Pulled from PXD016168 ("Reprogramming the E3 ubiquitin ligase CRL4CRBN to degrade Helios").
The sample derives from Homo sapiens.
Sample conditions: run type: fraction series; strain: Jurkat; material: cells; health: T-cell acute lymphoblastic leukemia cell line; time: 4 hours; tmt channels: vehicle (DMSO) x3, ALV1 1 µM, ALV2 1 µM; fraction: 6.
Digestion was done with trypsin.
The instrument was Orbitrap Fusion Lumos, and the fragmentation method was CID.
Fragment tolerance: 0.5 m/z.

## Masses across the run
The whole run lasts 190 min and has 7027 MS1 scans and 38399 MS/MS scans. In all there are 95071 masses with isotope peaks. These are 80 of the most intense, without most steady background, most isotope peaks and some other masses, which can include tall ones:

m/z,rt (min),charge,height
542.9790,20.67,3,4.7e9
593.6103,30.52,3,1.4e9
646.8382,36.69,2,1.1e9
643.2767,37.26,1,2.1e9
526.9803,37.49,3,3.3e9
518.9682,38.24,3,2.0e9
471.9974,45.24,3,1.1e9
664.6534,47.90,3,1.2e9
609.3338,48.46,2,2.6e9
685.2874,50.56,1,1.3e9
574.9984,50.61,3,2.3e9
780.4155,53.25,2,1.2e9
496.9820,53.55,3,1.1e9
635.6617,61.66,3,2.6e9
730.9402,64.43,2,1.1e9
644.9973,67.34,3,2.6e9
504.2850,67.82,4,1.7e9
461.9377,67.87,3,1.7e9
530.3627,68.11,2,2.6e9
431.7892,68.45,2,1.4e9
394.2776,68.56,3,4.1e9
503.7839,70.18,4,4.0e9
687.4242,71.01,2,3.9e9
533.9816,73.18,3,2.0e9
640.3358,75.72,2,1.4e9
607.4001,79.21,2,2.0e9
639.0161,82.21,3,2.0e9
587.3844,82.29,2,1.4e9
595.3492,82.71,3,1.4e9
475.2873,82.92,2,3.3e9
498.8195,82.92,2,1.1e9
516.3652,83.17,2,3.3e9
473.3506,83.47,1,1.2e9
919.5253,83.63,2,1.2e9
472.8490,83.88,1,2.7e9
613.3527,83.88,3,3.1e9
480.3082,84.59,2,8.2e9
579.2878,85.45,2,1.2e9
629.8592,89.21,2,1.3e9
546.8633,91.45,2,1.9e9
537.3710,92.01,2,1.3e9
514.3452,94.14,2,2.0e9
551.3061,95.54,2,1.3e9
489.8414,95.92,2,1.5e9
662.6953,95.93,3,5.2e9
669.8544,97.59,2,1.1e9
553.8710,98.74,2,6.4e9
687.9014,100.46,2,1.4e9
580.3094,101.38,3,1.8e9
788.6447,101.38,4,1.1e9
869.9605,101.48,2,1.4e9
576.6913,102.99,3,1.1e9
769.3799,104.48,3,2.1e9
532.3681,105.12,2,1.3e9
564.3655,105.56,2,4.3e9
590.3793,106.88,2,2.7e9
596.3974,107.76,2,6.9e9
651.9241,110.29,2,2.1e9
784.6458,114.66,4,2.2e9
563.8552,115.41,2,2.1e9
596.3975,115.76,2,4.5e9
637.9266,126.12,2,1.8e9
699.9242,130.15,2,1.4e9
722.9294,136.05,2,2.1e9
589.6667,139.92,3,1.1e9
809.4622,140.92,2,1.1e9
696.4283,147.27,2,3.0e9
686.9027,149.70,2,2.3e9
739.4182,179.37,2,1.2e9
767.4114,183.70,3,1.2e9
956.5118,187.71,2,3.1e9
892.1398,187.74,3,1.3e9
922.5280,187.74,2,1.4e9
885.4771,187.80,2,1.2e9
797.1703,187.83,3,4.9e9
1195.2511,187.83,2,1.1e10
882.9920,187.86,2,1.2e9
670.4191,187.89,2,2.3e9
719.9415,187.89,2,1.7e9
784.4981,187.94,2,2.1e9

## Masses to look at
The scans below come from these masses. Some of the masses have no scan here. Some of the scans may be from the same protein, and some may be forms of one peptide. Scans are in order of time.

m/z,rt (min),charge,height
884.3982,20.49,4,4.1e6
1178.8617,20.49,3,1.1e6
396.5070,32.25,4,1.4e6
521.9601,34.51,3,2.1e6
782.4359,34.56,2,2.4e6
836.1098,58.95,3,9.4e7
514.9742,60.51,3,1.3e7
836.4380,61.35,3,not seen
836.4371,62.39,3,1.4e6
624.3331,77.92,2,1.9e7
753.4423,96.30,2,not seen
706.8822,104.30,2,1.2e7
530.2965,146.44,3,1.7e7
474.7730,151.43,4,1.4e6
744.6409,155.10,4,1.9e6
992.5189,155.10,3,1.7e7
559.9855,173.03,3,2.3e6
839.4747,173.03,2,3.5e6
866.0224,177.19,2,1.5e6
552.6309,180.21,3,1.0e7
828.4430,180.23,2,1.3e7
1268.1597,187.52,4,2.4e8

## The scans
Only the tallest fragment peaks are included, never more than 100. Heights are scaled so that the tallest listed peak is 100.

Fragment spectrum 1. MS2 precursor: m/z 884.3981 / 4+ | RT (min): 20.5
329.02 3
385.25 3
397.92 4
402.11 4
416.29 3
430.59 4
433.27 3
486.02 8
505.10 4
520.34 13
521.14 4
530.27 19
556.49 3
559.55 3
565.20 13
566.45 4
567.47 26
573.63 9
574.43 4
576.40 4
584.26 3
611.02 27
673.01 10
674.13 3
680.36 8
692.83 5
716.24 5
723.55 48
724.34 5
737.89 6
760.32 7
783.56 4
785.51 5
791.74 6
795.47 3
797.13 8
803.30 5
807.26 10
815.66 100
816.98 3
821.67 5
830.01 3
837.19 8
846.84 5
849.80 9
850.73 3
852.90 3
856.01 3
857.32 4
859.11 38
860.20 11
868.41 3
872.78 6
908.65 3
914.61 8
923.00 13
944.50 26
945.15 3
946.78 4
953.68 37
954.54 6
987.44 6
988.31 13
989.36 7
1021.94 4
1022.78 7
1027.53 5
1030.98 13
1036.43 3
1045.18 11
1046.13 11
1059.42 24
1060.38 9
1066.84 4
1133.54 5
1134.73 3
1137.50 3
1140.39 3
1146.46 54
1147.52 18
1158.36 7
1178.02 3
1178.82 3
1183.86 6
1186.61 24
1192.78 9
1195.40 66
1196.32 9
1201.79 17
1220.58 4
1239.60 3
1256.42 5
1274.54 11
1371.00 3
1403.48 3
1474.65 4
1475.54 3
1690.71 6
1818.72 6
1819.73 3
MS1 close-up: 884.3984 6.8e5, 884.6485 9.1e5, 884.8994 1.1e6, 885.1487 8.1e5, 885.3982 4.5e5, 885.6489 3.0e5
Possible identities:
- [+229.1629]-DC[+57.0215]PNSGQASPC[+57.0215]ASEQSPSPQSPQNNC[+57.0215]SGK[+229.1629]	0.99
From: MLX-interacting protein (MLXIP, Q9HAP2)
Annotated peaks: [(433.27, "y2+"), (520.34, "y3+"), (680.36, "y4+"), (1036.43, "y7+"), (1133.54, "y8+"), (567.47, "y8++"), (1220.58, "y9+"), (611.02, "y9++"), (723.55, "y11++"), (815.66, "y13++"), (859.11, "y14++"), (923.00, "y15++"), (987.44, "y16++"), (1030.98, "y17++"), (1195.40, "y20++"), (1274.54, "y22++"), (505.10, "b2+"), (716.24, "b4+"), (803.30, "b5+"), (988.31, "b7+"), (1059.42, "b8+"), (530.27, "b8++"), (1403.48, "b11+"), (1474.65, "b12+"), (1690.71, "b14+"), (1818.72, "b15+"), (953.68, "b16++"), (1045.18, "b18++"), (1201.79, "b21++"), (1371.00, "b24++"), (416.29, "y2-NH3+"), (584.26, "b3-H2O+"), (944.50, "b16-H2O++"), (1146.46, "b9+ or y19++"), (521.14, "y3+ iso1"), (989.36, "b7+ iso1"), (1060.38, "b8+ iso1"), (1134.73, "y8+ iso1"), (1475.54, "b12+ iso1"), (1819.73, "b15+ iso1")]

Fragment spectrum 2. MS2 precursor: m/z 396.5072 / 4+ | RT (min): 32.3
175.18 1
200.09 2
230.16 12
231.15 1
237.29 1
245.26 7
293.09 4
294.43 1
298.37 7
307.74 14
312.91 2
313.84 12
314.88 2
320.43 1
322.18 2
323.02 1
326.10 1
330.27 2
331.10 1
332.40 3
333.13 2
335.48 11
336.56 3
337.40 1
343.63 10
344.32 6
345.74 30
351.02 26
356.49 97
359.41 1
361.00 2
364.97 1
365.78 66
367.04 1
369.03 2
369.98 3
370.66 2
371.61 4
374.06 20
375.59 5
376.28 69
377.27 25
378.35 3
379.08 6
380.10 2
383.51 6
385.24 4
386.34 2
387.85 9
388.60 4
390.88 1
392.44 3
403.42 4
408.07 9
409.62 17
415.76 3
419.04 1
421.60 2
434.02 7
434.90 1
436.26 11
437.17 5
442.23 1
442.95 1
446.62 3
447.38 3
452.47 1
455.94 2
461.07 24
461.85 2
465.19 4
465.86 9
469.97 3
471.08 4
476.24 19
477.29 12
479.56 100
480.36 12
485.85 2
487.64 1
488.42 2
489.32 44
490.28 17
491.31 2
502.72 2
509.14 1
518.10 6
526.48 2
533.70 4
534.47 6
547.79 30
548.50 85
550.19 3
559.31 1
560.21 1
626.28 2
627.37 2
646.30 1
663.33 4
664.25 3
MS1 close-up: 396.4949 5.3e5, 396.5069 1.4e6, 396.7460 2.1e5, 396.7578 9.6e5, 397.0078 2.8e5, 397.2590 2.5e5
Possible identities: none found

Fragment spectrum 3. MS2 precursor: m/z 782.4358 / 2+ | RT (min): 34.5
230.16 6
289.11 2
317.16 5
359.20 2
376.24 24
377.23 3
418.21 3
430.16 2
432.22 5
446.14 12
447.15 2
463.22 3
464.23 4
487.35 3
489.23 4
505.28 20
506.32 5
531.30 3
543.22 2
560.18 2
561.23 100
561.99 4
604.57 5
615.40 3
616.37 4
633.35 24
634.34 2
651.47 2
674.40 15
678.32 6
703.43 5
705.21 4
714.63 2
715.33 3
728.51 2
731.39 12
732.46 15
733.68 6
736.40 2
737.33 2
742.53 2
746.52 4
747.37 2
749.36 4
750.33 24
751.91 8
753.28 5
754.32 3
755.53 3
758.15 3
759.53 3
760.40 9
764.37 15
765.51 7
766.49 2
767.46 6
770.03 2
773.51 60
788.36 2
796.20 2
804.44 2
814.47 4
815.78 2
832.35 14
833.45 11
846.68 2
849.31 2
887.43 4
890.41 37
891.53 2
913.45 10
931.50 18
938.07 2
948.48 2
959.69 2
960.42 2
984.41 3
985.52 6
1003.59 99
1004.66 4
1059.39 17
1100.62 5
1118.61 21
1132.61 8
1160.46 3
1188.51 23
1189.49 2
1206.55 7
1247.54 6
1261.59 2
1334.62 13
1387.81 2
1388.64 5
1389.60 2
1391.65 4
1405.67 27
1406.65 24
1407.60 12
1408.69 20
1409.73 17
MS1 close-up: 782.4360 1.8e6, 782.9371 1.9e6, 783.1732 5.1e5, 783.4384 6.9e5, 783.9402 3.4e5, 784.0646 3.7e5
Possible identities:
- [+229.1629]-SEDLGTVQEK[+229.1629]	0.99
From: Intermembrane lipid transfer protein VPS13B (VPS13B, Q7Z7G8)
Annotated peaks: [(376.24, "y1+"), (505.28, "y2+"), (633.35, "y3+"), (732.46, "y4+"), (833.45, "y5+"), (890.41, "y6+"), (1003.59, "y7+"), (1118.61, "y8+"), (1247.54, "y9+"), (317.16, "b1+"), (446.14, "b2+"), (561.23, "b3+"), (674.40, "b4+"), (731.39, "b5+"), (832.35, "b6+"), (931.50, "b7+"), (1059.39, "b8+"), (1188.51, "b9+"), (359.20, "y1-NH3+"), (487.35, "y2-H2O+"), (616.37, "y3-NH3+"), (715.33, "y4-NH3+"), (985.52, "y7-H2O+"), (1100.62, "y8-H2O+"), (543.22, "b3-H2O+"), (814.47, "b6-H2O+"), (913.45, "b7-H2O+"), (418.21, "a2+"), (804.44, "a6+"), (773.51, "precursor-H2O++"), (377.23, "y1+ iso1"), (447.15, "b2+ iso1"), (506.32, "y2+ iso1"), (634.34, "y3+ iso1"), (891.53, "y6+ iso1"), (1004.66, "y7+ iso1"), (1189.49, "b9+ iso1")]

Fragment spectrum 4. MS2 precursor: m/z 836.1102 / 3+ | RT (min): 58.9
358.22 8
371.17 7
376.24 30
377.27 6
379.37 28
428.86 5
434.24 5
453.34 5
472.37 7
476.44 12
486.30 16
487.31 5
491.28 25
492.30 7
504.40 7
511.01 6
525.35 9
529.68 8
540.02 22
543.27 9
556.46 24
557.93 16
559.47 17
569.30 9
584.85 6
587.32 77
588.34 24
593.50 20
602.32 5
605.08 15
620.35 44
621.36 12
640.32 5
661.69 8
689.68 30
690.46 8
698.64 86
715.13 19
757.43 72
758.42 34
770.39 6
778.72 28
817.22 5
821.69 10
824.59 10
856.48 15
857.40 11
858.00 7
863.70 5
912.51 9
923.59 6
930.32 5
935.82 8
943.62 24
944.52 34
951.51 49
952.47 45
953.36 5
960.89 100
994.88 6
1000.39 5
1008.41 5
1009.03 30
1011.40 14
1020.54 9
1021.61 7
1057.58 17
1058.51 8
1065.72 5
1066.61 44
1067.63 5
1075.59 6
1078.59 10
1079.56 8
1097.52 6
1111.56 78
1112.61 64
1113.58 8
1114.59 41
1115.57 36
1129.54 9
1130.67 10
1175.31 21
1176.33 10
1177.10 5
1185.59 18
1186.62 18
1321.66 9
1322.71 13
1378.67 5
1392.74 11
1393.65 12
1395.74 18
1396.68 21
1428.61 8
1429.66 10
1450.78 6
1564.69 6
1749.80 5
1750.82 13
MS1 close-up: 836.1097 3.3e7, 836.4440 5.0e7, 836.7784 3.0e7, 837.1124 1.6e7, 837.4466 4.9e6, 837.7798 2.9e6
Possible identities:
- [+229.1629]-QQTPPGLC[+57.0215]PLAGNSVHEDK[+229.1629]	0.99
From: Oligoribonuclease, mitochondrial (REXO2, Q9Y3B8)
Annotated peaks: [(376.24, "y1+"), (491.28, "y2+"), (620.35, "y3+"), (757.43, "y4+"), (379.37, "y4++"), (856.48, "y5+"), (428.86, "y5++"), (943.62, "y6+"), (472.37, "y6++"), (1057.58, "y7+"), (1114.59, "y8+"), (557.93, "y8++"), (1185.59, "y9+"), (593.50, "y9++"), (1395.74, "y11+"), (698.64, "y11++"), (778.72, "y12++"), (863.70, "y14++"), (960.89, "y16++"), (1011.40, "y17++"), (358.22, "b1+"), (486.30, "b2+"), (587.32, "b3+"), (951.51, "b7+"), (476.44, "b7++"), (1111.56, "b8+"), (556.46, "b8++"), (605.08, "b9++"), (1321.66, "b10+"), (661.69, "b10++"), (1392.74, "b11+"), (1749.80, "b15+"), (1008.41, "b17++"), (602.32, "y3-H2O+"), (1097.52, "y8-NH3+"), (1378.67, "y11-NH3+"), (569.30, "b3-H2O+"), (923.59, "a7+"), (377.27, "y1+ iso1"), (487.31, "b2+ iso1"), (492.30, "y2+ iso1"), (588.34, "b3+ iso1"), (621.36, "y3+ iso1"), (758.42, "y4+ iso1"), (1058.51, "y7+ iso1"), (1112.61, "b8+ iso1"), (1115.57, "y8+ iso1")]

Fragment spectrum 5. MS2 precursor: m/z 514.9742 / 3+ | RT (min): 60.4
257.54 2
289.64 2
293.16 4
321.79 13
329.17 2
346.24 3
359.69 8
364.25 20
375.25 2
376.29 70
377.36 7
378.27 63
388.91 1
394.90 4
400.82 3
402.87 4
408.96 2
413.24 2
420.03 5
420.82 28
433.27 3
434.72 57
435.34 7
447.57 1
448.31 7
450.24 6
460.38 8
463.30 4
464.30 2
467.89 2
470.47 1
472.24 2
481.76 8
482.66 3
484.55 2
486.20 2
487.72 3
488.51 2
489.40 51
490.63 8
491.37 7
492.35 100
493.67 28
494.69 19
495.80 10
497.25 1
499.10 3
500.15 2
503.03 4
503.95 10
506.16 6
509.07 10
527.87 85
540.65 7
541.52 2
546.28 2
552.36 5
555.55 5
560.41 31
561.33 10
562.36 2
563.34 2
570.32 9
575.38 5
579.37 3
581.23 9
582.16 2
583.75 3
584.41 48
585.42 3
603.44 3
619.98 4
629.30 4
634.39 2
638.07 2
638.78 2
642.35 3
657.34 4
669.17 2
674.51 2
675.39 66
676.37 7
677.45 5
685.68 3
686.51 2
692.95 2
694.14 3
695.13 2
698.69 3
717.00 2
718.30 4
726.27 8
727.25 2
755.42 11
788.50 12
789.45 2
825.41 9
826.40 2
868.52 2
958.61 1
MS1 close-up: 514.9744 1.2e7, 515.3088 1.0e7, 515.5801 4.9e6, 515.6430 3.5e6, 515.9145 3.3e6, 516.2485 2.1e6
Possible identities:
- [+229.1629]-M[+15.9949]HAGLIDAIK[+229.1629]	0.99
From: Torsin-1A (TOR1A, O14656)
Annotated peaks: [(376.29, "y1+"), (489.40, "y2+"), (560.41, "y3+"), (675.39, "y4+"), (788.50, "y5+"), (394.90, "y5++"), (958.61, "y7+"), (642.35, "b4+"), (321.79, "b4++"), (755.42, "b5+"), (378.27, "b5++"), (868.52, "b6+"), (434.72, "b6++"), (492.35, "b7++"), (527.87, "b8++"), (509.07, "precursor-H2O+++"), (561.33, "y3+ iso1"), (676.37, "y4+ iso1"), (789.45, "y5+ iso1")]

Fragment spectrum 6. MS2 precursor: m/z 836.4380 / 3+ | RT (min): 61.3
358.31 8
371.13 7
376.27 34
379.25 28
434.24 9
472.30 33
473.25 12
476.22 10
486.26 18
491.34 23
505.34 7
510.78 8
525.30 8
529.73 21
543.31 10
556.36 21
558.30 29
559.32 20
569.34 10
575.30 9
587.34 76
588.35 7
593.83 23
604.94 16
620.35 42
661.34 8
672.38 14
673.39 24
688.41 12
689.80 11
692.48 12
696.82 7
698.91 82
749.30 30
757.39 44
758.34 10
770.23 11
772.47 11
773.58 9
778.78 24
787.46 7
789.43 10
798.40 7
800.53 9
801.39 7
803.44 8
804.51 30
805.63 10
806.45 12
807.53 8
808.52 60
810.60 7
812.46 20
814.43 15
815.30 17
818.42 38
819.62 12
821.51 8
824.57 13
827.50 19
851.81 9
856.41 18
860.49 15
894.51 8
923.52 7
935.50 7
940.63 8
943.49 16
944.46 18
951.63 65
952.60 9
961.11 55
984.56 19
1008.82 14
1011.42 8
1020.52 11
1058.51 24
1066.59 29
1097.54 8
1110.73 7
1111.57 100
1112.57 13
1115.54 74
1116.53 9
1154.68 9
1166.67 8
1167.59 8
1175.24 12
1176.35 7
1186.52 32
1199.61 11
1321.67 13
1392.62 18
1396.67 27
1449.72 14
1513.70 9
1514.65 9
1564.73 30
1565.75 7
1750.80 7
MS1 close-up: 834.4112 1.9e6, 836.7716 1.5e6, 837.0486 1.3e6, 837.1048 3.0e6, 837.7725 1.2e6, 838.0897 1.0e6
Against scan 4, this peptide measures about 0.98 Da heavier. Recurring here: that scan's y6+, y6++, y8++, y9++, y11++, y12++, y16++ and y17++.
Possible identities:
- [+229.1629]-QQTPPGLC[+57.0215]PLAGN[+0.9840]SVHEDK[+229.1629]	0.99
From: Oligoribonuclease, mitochondrial (REXO2, Q9Y3B8)
Annotated peaks: [(376.27, "y1+"), (491.34, "y2+"), (620.35, "y3+"), (757.39, "y4+"), (379.25, "y4++"), (856.41, "y5+"), (943.49, "y6+"), (472.30, "y6++"), (1058.51, "y7+"), (529.73, "y7++"), (1115.54, "y8+"), (558.30, "y8++"), (1186.52, "y9+"), (593.83, "y9++"), (1396.67, "y11+"), (698.91, "y11++"), (778.78, "y12++"), (961.11, "y16++"), (1011.42, "y17++"), (486.26, "b2+"), (587.34, "b3+"), (951.63, "b7+"), (1111.57, "b8+"), (604.94, "b9++"), (1321.67, "b10+"), (661.34, "b10++"), (1392.62, "b11+"), (696.82, "b11++"), (1449.72, "b12+"), (1564.73, "b13+"), (1750.80, "b15+"), (944.46, "b16++"), (1097.54, "y8-H2O+"), (569.34, "b3-H2O+"), (935.50, "b16-H2O++"), (923.52, "a7+"), (358.31, "b1+ or y1-H2O+"), (1066.59, "b18++ or y18-H2O++"), (588.35, "b3+ iso1"), (758.34, "y4+ iso1"), (952.60, "b7+ iso1"), (1112.57, "b8+ iso1"), (1116.53, "y8+ iso1"), (1565.75, "b13+ iso1")]

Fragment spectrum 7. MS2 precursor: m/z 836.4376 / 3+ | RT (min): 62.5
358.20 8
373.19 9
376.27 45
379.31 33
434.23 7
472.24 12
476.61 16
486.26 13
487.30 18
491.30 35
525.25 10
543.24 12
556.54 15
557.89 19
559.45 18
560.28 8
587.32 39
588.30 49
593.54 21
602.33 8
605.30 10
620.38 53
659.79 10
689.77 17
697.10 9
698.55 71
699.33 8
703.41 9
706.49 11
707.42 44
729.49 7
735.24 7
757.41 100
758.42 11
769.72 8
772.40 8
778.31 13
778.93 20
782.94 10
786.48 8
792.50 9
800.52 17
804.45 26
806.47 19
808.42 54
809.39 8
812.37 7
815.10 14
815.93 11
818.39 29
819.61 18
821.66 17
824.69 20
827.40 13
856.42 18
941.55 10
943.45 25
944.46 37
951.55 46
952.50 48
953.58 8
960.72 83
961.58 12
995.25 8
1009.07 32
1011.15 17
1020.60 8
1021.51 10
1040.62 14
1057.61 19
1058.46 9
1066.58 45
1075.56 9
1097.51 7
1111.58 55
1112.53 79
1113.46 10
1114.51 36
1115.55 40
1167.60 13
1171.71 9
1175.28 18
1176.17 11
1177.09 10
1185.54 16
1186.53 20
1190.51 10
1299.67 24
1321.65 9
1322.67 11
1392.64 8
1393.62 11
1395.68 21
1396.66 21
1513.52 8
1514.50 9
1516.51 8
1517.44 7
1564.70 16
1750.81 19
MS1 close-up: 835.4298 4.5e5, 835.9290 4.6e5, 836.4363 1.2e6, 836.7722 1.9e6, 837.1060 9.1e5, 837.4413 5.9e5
The same precursor as scan 6. A modification may sit on another residue here, which would move the fragments between the two sites. Shared peaks include that scan's y6+, y6++, y8++, y9++, y11++, y12++, y16++ and y17++.
Possible identities:
- [+229.1629]-QQ[+0.9840]TPPGLC[+57.0215]PLAGNSVHEDK[+229.1629]	0.80
- [+229.1629]-QQTPPGLC[+57.0215]PLAGN[+0.9840]SVHEDK[+229.1629]	0.10
From: Oligoribonuclease, mitochondrial (REXO2, Q9Y3B8)
Annotated peaks under the best match: [(376.27, "y1+"), (491.30, "y2+"), (620.38, "y3+"), (757.41, "y4+"), (379.31, "y4++"), (856.42, "y5+"), (943.45, "y6+"), (472.24, "y6++"), (1114.51, "y8+"), (557.89, "y8++"), (1185.54, "y9+"), (593.54, "y9++"), (1395.68, "y11+"), (698.55, "y11++"), (778.31, "y12++"), (960.72, "y16++"), (1011.15, "y17++"), (1075.56, "y18++"), (358.20, "b1+"), (487.30, "b2+"), (588.30, "b3+"), (952.50, "b7+"), (1112.53, "b8+"), (605.30, "b9++"), (1322.67, "b10+"), (1393.62, "b11+"), (1564.70, "b13+"), (782.94, "b13++"), (1750.81, "b15+"), (944.46, "b16++"), (1009.07, "b17++"), (1066.58, "b18++"), (602.33, "y3-H2O+"), (1097.51, "y8-NH3+"), (1167.60, "y9-H2O+"), (1057.61, "y7+ or b18-H2O++"), (758.42, "y4+ iso1"), (953.58, "b7+ iso1"), (1113.46, "b8+ iso1"), (1396.66, "y11+ iso1")]

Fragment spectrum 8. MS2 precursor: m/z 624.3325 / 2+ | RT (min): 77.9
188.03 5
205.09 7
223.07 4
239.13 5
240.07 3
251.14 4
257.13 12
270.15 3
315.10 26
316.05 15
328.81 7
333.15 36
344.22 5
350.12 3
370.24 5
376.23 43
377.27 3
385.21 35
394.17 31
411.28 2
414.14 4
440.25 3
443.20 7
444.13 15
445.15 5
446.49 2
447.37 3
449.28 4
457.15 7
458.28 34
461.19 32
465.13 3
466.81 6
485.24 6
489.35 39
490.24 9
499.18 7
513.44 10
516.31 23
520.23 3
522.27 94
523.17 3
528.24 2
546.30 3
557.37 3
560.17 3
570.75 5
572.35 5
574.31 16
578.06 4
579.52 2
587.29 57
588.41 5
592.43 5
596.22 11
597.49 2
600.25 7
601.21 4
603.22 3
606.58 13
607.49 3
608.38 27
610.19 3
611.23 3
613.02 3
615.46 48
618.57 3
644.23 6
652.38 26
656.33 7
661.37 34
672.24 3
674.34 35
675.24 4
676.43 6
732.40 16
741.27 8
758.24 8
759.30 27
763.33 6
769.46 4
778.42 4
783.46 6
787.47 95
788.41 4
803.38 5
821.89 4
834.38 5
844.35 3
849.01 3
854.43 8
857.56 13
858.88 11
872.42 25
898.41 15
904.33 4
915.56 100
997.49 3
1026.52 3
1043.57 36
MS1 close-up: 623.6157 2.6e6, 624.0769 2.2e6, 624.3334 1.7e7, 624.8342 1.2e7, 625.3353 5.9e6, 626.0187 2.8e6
Possible identities:
- [+229.1629]-NTAASLQQW	0.99
From: Survival motor neuron protein (SMN1, Q16637)
Annotated peaks: [(205.09, "y1+"), (333.15, "y2+"), (461.19, "y3+"), (574.31, "y4+"), (661.37, "y5+"), (732.40, "y6+"), (803.38, "y7+"), (344.22, "b1+"), (516.31, "b3+"), (587.29, "b4+"), (674.34, "b5+"), (787.47, "b6+"), (915.56, "b7+"), (1043.57, "b8+"), (315.10, "y2-H2O+"), (443.20, "y3-H2O+"), (444.13, "y3-NH3+"), (656.33, "b5-H2O+"), (769.46, "b6-H2O+"), (898.41, "b7-NH3+"), (1026.52, "b8-NH3+"), (615.46, "precursor-H2O++"), (588.41, "b4+ iso1"), (675.24, "b5+ iso1"), (788.41, "b6+ iso1")]

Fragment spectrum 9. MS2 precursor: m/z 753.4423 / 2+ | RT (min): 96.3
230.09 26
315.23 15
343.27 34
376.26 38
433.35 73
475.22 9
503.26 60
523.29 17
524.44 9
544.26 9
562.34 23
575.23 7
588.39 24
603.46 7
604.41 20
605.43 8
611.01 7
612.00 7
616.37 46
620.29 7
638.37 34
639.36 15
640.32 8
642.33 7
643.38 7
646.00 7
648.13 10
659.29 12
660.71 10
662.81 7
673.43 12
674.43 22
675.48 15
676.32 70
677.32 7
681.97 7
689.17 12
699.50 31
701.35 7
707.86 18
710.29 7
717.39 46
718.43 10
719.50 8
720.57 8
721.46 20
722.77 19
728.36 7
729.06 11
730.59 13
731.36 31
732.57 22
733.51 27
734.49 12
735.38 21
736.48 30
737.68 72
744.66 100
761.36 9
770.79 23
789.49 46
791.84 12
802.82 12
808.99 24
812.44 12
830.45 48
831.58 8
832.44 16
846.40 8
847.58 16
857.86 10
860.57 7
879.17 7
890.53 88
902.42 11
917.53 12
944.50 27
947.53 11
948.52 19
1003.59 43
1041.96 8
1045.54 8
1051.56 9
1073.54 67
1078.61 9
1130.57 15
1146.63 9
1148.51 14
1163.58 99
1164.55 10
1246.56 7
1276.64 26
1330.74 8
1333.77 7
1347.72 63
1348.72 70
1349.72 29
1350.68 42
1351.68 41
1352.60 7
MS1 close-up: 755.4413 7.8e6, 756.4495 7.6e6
Possible identities:
- [+229.1629]-LC[+57.0215]ITLNEGK[+229.1629]	0.99
From: Intermembrane lipid transfer protein VPS13B (VPS13B, Q7Z7G8)
Annotated peaks: [(376.26, "y1+"), (433.35, "y2+"), (562.34, "y3+"), (676.32, "y4+"), (789.49, "y5+"), (890.53, "y6+"), (1003.59, "y7+"), (1163.58, "y8+"), (343.27, "b1+"), (503.26, "b2+"), (616.37, "b3+"), (717.39, "b4+"), (830.45, "b5+"), (944.50, "b6+"), (1073.54, "b7+"), (1130.57, "b8+"), (1146.63, "y8-NH3+"), (812.44, "b5-H2O+"), (315.23, "a1+"), (475.22, "a2+"), (588.39, "a3+"), (1045.54, "a7+"), (744.66, "precursor-H2O++"), (677.32, "y4+ iso1"), (718.43, "b4+ iso1"), (831.58, "b5+ iso1"), (1164.55, "y8+ iso1")]

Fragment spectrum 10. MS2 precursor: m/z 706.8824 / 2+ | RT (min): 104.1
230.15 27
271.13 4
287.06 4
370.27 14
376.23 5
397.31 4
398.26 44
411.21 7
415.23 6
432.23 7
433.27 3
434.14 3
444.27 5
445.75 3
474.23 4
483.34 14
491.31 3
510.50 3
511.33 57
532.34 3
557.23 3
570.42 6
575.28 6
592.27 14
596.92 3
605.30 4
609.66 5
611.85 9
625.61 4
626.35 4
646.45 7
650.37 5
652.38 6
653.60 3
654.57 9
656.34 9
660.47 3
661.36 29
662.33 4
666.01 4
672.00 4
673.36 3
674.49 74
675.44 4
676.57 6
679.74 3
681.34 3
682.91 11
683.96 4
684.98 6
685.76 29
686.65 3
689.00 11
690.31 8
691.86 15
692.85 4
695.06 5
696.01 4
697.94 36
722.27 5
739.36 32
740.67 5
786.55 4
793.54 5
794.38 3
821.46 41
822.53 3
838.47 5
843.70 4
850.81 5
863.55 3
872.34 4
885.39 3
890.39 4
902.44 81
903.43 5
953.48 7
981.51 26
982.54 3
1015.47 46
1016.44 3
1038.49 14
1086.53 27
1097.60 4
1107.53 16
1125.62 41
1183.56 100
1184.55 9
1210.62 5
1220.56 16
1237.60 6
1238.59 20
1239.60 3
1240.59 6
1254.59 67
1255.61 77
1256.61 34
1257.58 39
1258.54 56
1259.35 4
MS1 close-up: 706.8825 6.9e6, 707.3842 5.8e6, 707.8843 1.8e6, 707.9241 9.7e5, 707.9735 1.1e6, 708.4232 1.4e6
Possible identities:
- [+229.1629]-PALYFC[+57.0215]GSIR	0.99
From: 5-hydroxymethyl-dUMP N-hydrolase (DNPH1, O43598)
Annotated peaks: [(432.23, "y4+"), (592.27, "y5+"), (739.36, "y6+"), (902.44, "y7+"), (1015.47, "y8+"), (1086.53, "y9+"), (398.26, "b2+"), (511.33, "b3+"), (674.49, "b4+"), (821.46, "b5+"), (981.51, "b6+"), (1038.49, "b7+"), (1125.62, "b8+"), (1238.59, "b9+"), (271.13, "y2-NH3+"), (415.23, "y4-NH3+"), (575.28, "y5-NH3+"), (885.39, "y7-NH3+"), (656.34, "b4-H2O+"), (1107.53, "b8-H2O+"), (1220.56, "b9-H2O+"), (370.27, "a2+"), (483.34, "a3+"), (646.45, "a4+"), (953.48, "a6+"), (1097.60, "a8+"), (1210.62, "a9+"), (697.94, "precursor-H2O++"), (675.44, "b4+ iso1"), (822.53, "b5+ iso1"), (903.43, "y7+ iso1"), (982.54, "b6+ iso1"), (1016.44, "y8+ iso1"), (1239.60, "b9+ iso1")]

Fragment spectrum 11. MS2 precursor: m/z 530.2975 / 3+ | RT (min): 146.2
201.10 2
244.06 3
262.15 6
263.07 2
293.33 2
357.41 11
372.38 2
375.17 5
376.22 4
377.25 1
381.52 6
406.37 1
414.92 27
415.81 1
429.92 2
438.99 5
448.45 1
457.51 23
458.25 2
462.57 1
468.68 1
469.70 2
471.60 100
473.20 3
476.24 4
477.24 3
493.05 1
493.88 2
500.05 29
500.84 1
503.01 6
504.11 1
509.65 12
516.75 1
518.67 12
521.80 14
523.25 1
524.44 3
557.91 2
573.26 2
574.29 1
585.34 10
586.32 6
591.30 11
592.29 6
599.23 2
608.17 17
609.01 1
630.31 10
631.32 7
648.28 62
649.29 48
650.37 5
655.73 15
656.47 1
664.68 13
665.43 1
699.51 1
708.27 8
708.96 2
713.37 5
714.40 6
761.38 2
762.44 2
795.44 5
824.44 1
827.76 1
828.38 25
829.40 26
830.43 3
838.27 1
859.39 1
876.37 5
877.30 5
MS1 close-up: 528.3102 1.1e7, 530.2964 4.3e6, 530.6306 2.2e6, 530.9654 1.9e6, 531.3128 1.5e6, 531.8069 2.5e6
Possible identities:
- [+229.1629]-ELLQDIGDTLSR	0.99
From: Zinc finger protein RFP (TRIM27, P14373)
Annotated peaks: [(262.15, "y2+"), (375.17, "y3+"), (476.24, "y4+"), (591.30, "y5+"), (648.28, "y6+"), (761.38, "y7+"), (876.37, "y8+"), (585.34, "b3+"), (713.37, "b4+"), (357.41, "b4++"), (828.38, "b5+"), (414.92, "b5++"), (471.60, "b6++"), (500.05, "b7++"), (608.17, "b9++"), (664.68, "b10++"), (708.27, "b11++"), (244.06, "y2-H2O+"), (458.25, "y4-H2O+"), (630.31, "y6-H2O+")]

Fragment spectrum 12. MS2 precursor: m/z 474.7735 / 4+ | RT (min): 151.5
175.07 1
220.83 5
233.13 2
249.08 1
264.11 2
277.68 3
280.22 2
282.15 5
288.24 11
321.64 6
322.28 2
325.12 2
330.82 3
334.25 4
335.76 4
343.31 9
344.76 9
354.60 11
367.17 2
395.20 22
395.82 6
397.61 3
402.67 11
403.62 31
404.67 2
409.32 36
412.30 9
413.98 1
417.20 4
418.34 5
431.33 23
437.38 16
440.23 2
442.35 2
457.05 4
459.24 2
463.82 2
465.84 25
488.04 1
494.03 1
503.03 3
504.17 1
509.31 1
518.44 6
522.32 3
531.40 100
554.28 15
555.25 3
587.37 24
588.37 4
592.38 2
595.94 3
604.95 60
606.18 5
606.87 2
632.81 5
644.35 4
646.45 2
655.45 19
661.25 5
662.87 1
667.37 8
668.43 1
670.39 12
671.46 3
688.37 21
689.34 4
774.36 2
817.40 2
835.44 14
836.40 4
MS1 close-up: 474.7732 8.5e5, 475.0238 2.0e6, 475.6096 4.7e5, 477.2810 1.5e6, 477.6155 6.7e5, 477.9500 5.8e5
Possible identities:
- [+229.1629]-LPFTFLSGHIHELR	0.99
From: Intermembrane lipid transfer protein VPS13B (VPS13B, Q7Z7G8)
Annotated peaks: [(288.24, "y2+"), (417.20, "y3+"), (554.28, "y4+"), (277.68, "y4++"), (667.37, "y5+"), (334.25, "y5++"), (402.67, "y6++"), (431.33, "y7++"), (531.40, "y9++"), (354.60, "y9+++"), (604.95, "y10++"), (403.62, "y10+++"), (655.45, "y11++"), (437.38, "y11+++"), (343.31, "b1+"), (587.37, "b3+"), (688.37, "b4+"), (344.76, "b4++"), (835.44, "b5+"), (670.39, "b4-H2O+"), (412.30, "a2+"), (555.25, "y4+ iso1"), (588.37, "b3+ iso1"), (668.43, "y5+ iso1"), (671.46, "b4-H2O+ iso1"), (689.34, "b4+ iso1"), (836.40, "b5+ iso1")]

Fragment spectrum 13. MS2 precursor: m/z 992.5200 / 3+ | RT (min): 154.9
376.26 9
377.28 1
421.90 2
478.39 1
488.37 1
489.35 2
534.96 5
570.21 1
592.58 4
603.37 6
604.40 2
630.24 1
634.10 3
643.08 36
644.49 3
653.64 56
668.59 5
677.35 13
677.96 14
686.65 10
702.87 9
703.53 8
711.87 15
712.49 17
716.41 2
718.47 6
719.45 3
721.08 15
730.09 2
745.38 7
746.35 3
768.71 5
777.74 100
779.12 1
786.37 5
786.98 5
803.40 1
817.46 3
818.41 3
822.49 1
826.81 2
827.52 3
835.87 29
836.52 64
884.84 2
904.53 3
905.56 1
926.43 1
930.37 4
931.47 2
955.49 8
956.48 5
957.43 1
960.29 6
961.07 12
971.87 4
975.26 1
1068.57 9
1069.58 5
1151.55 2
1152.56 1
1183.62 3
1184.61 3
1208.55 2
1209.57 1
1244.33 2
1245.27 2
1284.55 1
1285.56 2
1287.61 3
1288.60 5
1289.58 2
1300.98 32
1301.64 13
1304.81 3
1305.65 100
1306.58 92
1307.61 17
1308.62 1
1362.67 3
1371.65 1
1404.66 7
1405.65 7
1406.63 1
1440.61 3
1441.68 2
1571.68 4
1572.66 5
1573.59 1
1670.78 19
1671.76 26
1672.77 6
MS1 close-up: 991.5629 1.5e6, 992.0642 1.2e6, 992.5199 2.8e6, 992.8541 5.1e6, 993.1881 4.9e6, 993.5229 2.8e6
Possible identities:
- [+229.1629]-AQNSDPILDTSSLVPGC[+57.0215]SSVDNIK[+229.1629]	0.99
From: DNA-directed RNA polymerase II subunit GRINL1A (POLR2M, P0CAP2)
Annotated peaks: [(376.26, "y1+"), (603.37, "y3+"), (718.47, "y4+"), (817.46, "y5+"), (904.53, "y6+"), (1305.65, "y10+"), (653.64, "y10++"), (1404.66, "y11+"), (702.87, "y11++"), (745.38, "b5+"), (955.49, "b7+"), (1068.57, "b8+"), (1183.62, "b9+"), (643.08, "b10++"), (1571.68, "b13+"), (786.37, "b13++"), (1670.78, "b14+"), (835.87, "b14++"), (1300.98, "b23++"), (1287.61, "y10-H2O+"), (1288.60, "y10-NH3+"), (1440.61, "b12-H2O+"), (721.08, "b12-H2O++"), (777.74, "b13-H2O++"), (377.28, "y1+ iso1"), (604.40, "y3+ iso1"), (719.45, "y4+ iso1"), (746.35, "b5+ iso1"), (905.56, "y6+ iso1"), (956.48, "b7+ iso1"), (1069.58, "b8+ iso1"), (1184.61, "b9+ iso1"), (1289.58, "y10-NH3+ iso1"), (1306.58, "y10+ iso1"), (1405.65, "y11+ iso1")]

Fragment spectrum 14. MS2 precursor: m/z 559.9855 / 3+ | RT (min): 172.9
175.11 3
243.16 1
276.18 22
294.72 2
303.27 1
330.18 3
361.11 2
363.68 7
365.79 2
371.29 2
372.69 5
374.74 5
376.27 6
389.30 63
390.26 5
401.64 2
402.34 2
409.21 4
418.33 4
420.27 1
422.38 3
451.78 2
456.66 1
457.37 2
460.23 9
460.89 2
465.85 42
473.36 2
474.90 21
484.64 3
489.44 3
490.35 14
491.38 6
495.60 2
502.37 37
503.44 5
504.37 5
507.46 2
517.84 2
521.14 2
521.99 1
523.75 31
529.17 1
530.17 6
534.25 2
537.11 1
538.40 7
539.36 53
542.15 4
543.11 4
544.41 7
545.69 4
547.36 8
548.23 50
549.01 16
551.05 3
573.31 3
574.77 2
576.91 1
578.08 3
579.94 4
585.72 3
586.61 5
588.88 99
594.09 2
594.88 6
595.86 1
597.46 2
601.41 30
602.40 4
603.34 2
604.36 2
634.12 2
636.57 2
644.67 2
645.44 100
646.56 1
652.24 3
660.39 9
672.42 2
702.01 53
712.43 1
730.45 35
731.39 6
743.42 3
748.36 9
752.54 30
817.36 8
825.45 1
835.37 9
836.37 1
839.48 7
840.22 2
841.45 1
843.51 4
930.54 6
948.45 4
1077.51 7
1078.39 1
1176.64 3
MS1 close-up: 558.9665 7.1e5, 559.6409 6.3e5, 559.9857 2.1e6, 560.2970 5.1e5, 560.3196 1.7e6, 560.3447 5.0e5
Possible identities:
- [+229.1629]-TGSLC[+57.0215]SLEVLITR	0.99
From: Trafficking protein particle complex subunit 10 (TRAPPC10, P48553)
Annotated peaks: [(175.11, "y1+"), (276.18, "y2+"), (389.30, "y3+"), (502.37, "y4+"), (601.41, "y5+"), (730.45, "y6+"), (843.51, "y7+"), (422.38, "y7++"), (930.54, "y8+"), (465.85, "y8++"), (748.36, "b5+"), (835.37, "b6+"), (418.33, "b6++"), (948.45, "b7+"), (474.90, "b7++"), (1077.51, "b8+"), (539.36, "b8++"), (1176.64, "b9+"), (588.88, "b9++"), (645.44, "b10++"), (702.01, "b11++"), (752.54, "b12++"), (371.29, "y3-H2O+"), (817.36, "b6-H2O+"), (409.21, "b6-H2O++"), (743.42, "b12-H2O++"), (390.26, "y3+ iso1"), (503.44, "y4+ iso1"), (731.39, "y6+ iso1"), (836.37, "b6+ iso1"), (1078.39, "b8+ iso1")]

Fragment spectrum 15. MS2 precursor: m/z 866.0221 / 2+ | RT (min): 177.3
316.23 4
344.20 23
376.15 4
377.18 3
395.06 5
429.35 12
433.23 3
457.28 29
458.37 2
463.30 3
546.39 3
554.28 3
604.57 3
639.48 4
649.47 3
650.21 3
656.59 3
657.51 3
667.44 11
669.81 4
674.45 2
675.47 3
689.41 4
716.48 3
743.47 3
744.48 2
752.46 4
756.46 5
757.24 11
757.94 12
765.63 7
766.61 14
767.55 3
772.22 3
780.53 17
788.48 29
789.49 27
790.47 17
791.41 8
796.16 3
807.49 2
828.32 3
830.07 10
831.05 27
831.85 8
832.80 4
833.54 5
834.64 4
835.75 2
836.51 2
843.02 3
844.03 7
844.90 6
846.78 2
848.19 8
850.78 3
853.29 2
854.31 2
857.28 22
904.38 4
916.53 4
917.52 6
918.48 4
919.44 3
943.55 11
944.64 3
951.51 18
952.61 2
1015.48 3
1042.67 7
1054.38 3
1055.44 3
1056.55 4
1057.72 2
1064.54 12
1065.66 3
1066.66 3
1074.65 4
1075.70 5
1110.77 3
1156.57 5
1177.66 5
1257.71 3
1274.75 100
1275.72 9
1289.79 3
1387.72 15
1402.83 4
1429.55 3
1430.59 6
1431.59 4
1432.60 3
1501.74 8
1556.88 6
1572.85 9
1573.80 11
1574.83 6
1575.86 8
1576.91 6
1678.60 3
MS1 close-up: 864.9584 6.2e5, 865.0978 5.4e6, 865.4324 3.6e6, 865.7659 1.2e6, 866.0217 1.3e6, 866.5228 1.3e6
Possible identities:
- [+229.1629]-NLPLIYVNTSVIR	0.99
From: Intermembrane lipid transfer protein VPS13B (VPS13B, Q7Z7G8)
Annotated peaks: [(689.41, "y6+"), (788.48, "y7+"), (951.51, "y8+"), (1064.54, "y9+"), (1177.66, "y10+"), (1274.75, "y11+"), (1387.72, "y12+"), (344.20, "b1+"), (457.28, "b2+"), (554.28, "b3+"), (667.44, "b4+"), (780.53, "b5+"), (943.55, "b6+"), (1042.67, "b7+"), (1556.88, "b12+"), (649.47, "b4-H2O+"), (316.23, "a1+"), (429.35, "a2+"), (639.48, "a4+"), (752.46, "a5+"), (857.28, "precursor-H2O++"), (458.37, "b2+ iso1"), (944.64, "b6+ iso1"), (952.61, "y8+ iso1"), (1065.66, "y9+ iso1"), (1275.72, "y11+ iso1")]

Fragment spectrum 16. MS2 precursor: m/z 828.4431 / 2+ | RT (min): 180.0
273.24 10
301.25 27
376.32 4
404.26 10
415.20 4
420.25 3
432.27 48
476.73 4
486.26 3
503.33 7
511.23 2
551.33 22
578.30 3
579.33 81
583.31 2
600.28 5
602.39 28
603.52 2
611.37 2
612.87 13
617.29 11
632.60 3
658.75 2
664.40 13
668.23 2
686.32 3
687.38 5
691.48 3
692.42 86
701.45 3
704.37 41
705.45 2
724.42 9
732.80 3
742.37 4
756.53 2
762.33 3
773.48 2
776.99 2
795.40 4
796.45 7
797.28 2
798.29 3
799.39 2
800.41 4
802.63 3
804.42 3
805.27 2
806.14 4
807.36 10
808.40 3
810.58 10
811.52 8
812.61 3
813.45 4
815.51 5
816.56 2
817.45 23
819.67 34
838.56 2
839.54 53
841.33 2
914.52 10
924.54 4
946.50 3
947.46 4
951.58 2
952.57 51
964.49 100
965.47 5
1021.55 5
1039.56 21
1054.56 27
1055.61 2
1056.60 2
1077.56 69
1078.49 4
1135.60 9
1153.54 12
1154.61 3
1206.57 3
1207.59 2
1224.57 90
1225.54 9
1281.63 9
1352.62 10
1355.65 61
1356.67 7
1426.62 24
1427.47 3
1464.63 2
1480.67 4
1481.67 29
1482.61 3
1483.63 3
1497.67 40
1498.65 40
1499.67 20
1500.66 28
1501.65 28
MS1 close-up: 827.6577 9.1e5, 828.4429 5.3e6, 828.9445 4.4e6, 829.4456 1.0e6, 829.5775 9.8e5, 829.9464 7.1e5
Possible identities:
- [+229.1629]-AMFIFLSNAGAER	0.99
From: Torsin-1A (TOR1A, O14656)
Annotated peaks: [(503.33, "y5+"), (617.29, "y6+"), (704.37, "y7+"), (817.45, "y8+"), (964.49, "y9+"), (1077.56, "y10+"), (1224.57, "y11+"), (612.87, "y11++"), (1355.65, "y12+"), (301.25, "b1+"), (579.33, "b3+"), (692.42, "b4+"), (839.54, "b5+"), (952.57, "b6+"), (1039.56, "b7+"), (1153.54, "b8+"), (1281.63, "b10+"), (1352.62, "b11+"), (1481.67, "b12+"), (486.26, "y5-NH3+"), (600.28, "y6-NH3+"), (686.32, "y7-H2O+"), (687.38, "y7-NH3+"), (800.41, "y8-NH3+"), (946.50, "y9-H2O+"), (947.46, "y9-NH3+"), (1021.55, "b7-H2O+"), (1135.60, "b8-H2O+"), (273.24, "a1+"), (404.26, "a2+"), (551.33, "a3+"), (664.40, "a4+"), (924.54, "a6+"), (432.27, "y4+ or b2+"), (819.67, "precursor-H2O++"), (705.45, "y7+ iso1"), (965.47, "y9+ iso1"), (1078.49, "y10+ iso1"), (1154.61, "b8+ iso1"), (1225.54, "y11+ iso1"), (1356.67, "y12+ iso1"), (1482.61, "b12+ iso1")]

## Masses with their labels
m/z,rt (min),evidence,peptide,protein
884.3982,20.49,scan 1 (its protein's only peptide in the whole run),[+229.1629]-DC[+57.0215]PNSGQASPC[+57.0215]ASEQSPSPQSPQNNC[+57.0215]SGK[+229.1629],MLXIP (rests on one peptide)
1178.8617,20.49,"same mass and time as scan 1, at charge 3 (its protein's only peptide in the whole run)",[+229.1629]-DC[+57.0215]PNSGQASPC[+57.0215]ASEQSPSPQSPQNNC[+57.0215]SGK[+229.1629],MLXIP (rests on one peptide)
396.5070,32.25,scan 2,no label,-
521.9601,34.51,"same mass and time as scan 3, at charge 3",[+229.1629]-SEDLGTVQEK[+229.1629],VPS13B
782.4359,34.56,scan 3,[+229.1629]-SEDLGTVQEK[+229.1629],VPS13B
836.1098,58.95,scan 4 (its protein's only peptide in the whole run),[+229.1629]-QQTPPGLC[+57.0215]PLAGNSVHEDK[+229.1629],REXO2 (rests on one peptide)
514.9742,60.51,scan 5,[+229.1629]-M[+15.9949]HAGLIDAIK[+229.1629],TOR1A
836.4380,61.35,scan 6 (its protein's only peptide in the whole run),[+229.1629]-QQTPPGLC[+57.0215]PLAGN[+0.9840]SVHEDK[+229.1629],REXO2 (rests on one peptide)
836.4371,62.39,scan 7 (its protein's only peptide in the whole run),[+229.1629]-QQ[+0.9840]TPPGLC[+57.0215]PLAGNSVHEDK[+229.1629] (site uncertain),REXO2 (rests on one peptide)
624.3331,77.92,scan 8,[+229.1629]-NTAASLQQW,SMN1
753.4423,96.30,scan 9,[+229.1629]-LC[+57.0215]ITLNEGK[+229.1629],VPS13B
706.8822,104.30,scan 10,[+229.1629]-PALYFC[+57.0215]GSIR,DNPH1
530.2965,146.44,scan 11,[+229.1629]-ELLQDIGDTLSR,TRIM27
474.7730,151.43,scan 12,[+229.1629]-LPFTFLSGHIHELR,VPS13B
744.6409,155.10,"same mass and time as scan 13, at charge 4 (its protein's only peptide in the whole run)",[+229.1629]-AQNSDPILDTSSLVPGC[+57.0215]SSVDNIK[+229.1629],POLR2M (rests on one peptide)
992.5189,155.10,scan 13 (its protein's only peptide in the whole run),[+229.1629]-AQNSDPILDTSSLVPGC[+57.0215]SSVDNIK[+229.1629],POLR2M (rests on one peptide)
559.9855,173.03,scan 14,[+229.1629]-TGSLC[+57.0215]SLEVLITR,TRAPPC10
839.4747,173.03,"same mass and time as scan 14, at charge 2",[+229.1629]-TGSLC[+57.0215]SLEVLITR,TRAPPC10
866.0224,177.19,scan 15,[+229.1629]-NLPLIYVNTSVIR,VPS13B
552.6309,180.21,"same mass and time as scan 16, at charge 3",[+229.1629]-AMFIFLSNAGAER,TOR1A
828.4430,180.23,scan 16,[+229.1629]-AMFIFLSNAGAER,TOR1A
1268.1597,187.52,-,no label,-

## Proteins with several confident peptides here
- Scans 3, 9, 12 and 15: 4 peptides of Intermembrane lipid transfer protein VPS13B (VPS13B, Q7Z7G8). These scans cover residues 53-66, 563-572, 1543-1555 and 3505-3513 of its 4022 residues.
- Scans 5 and 16: 2 peptides of Torsin-1A (TOR1A, O14656). These scans cover residues 175-184 and 201-213 of its 332 residues.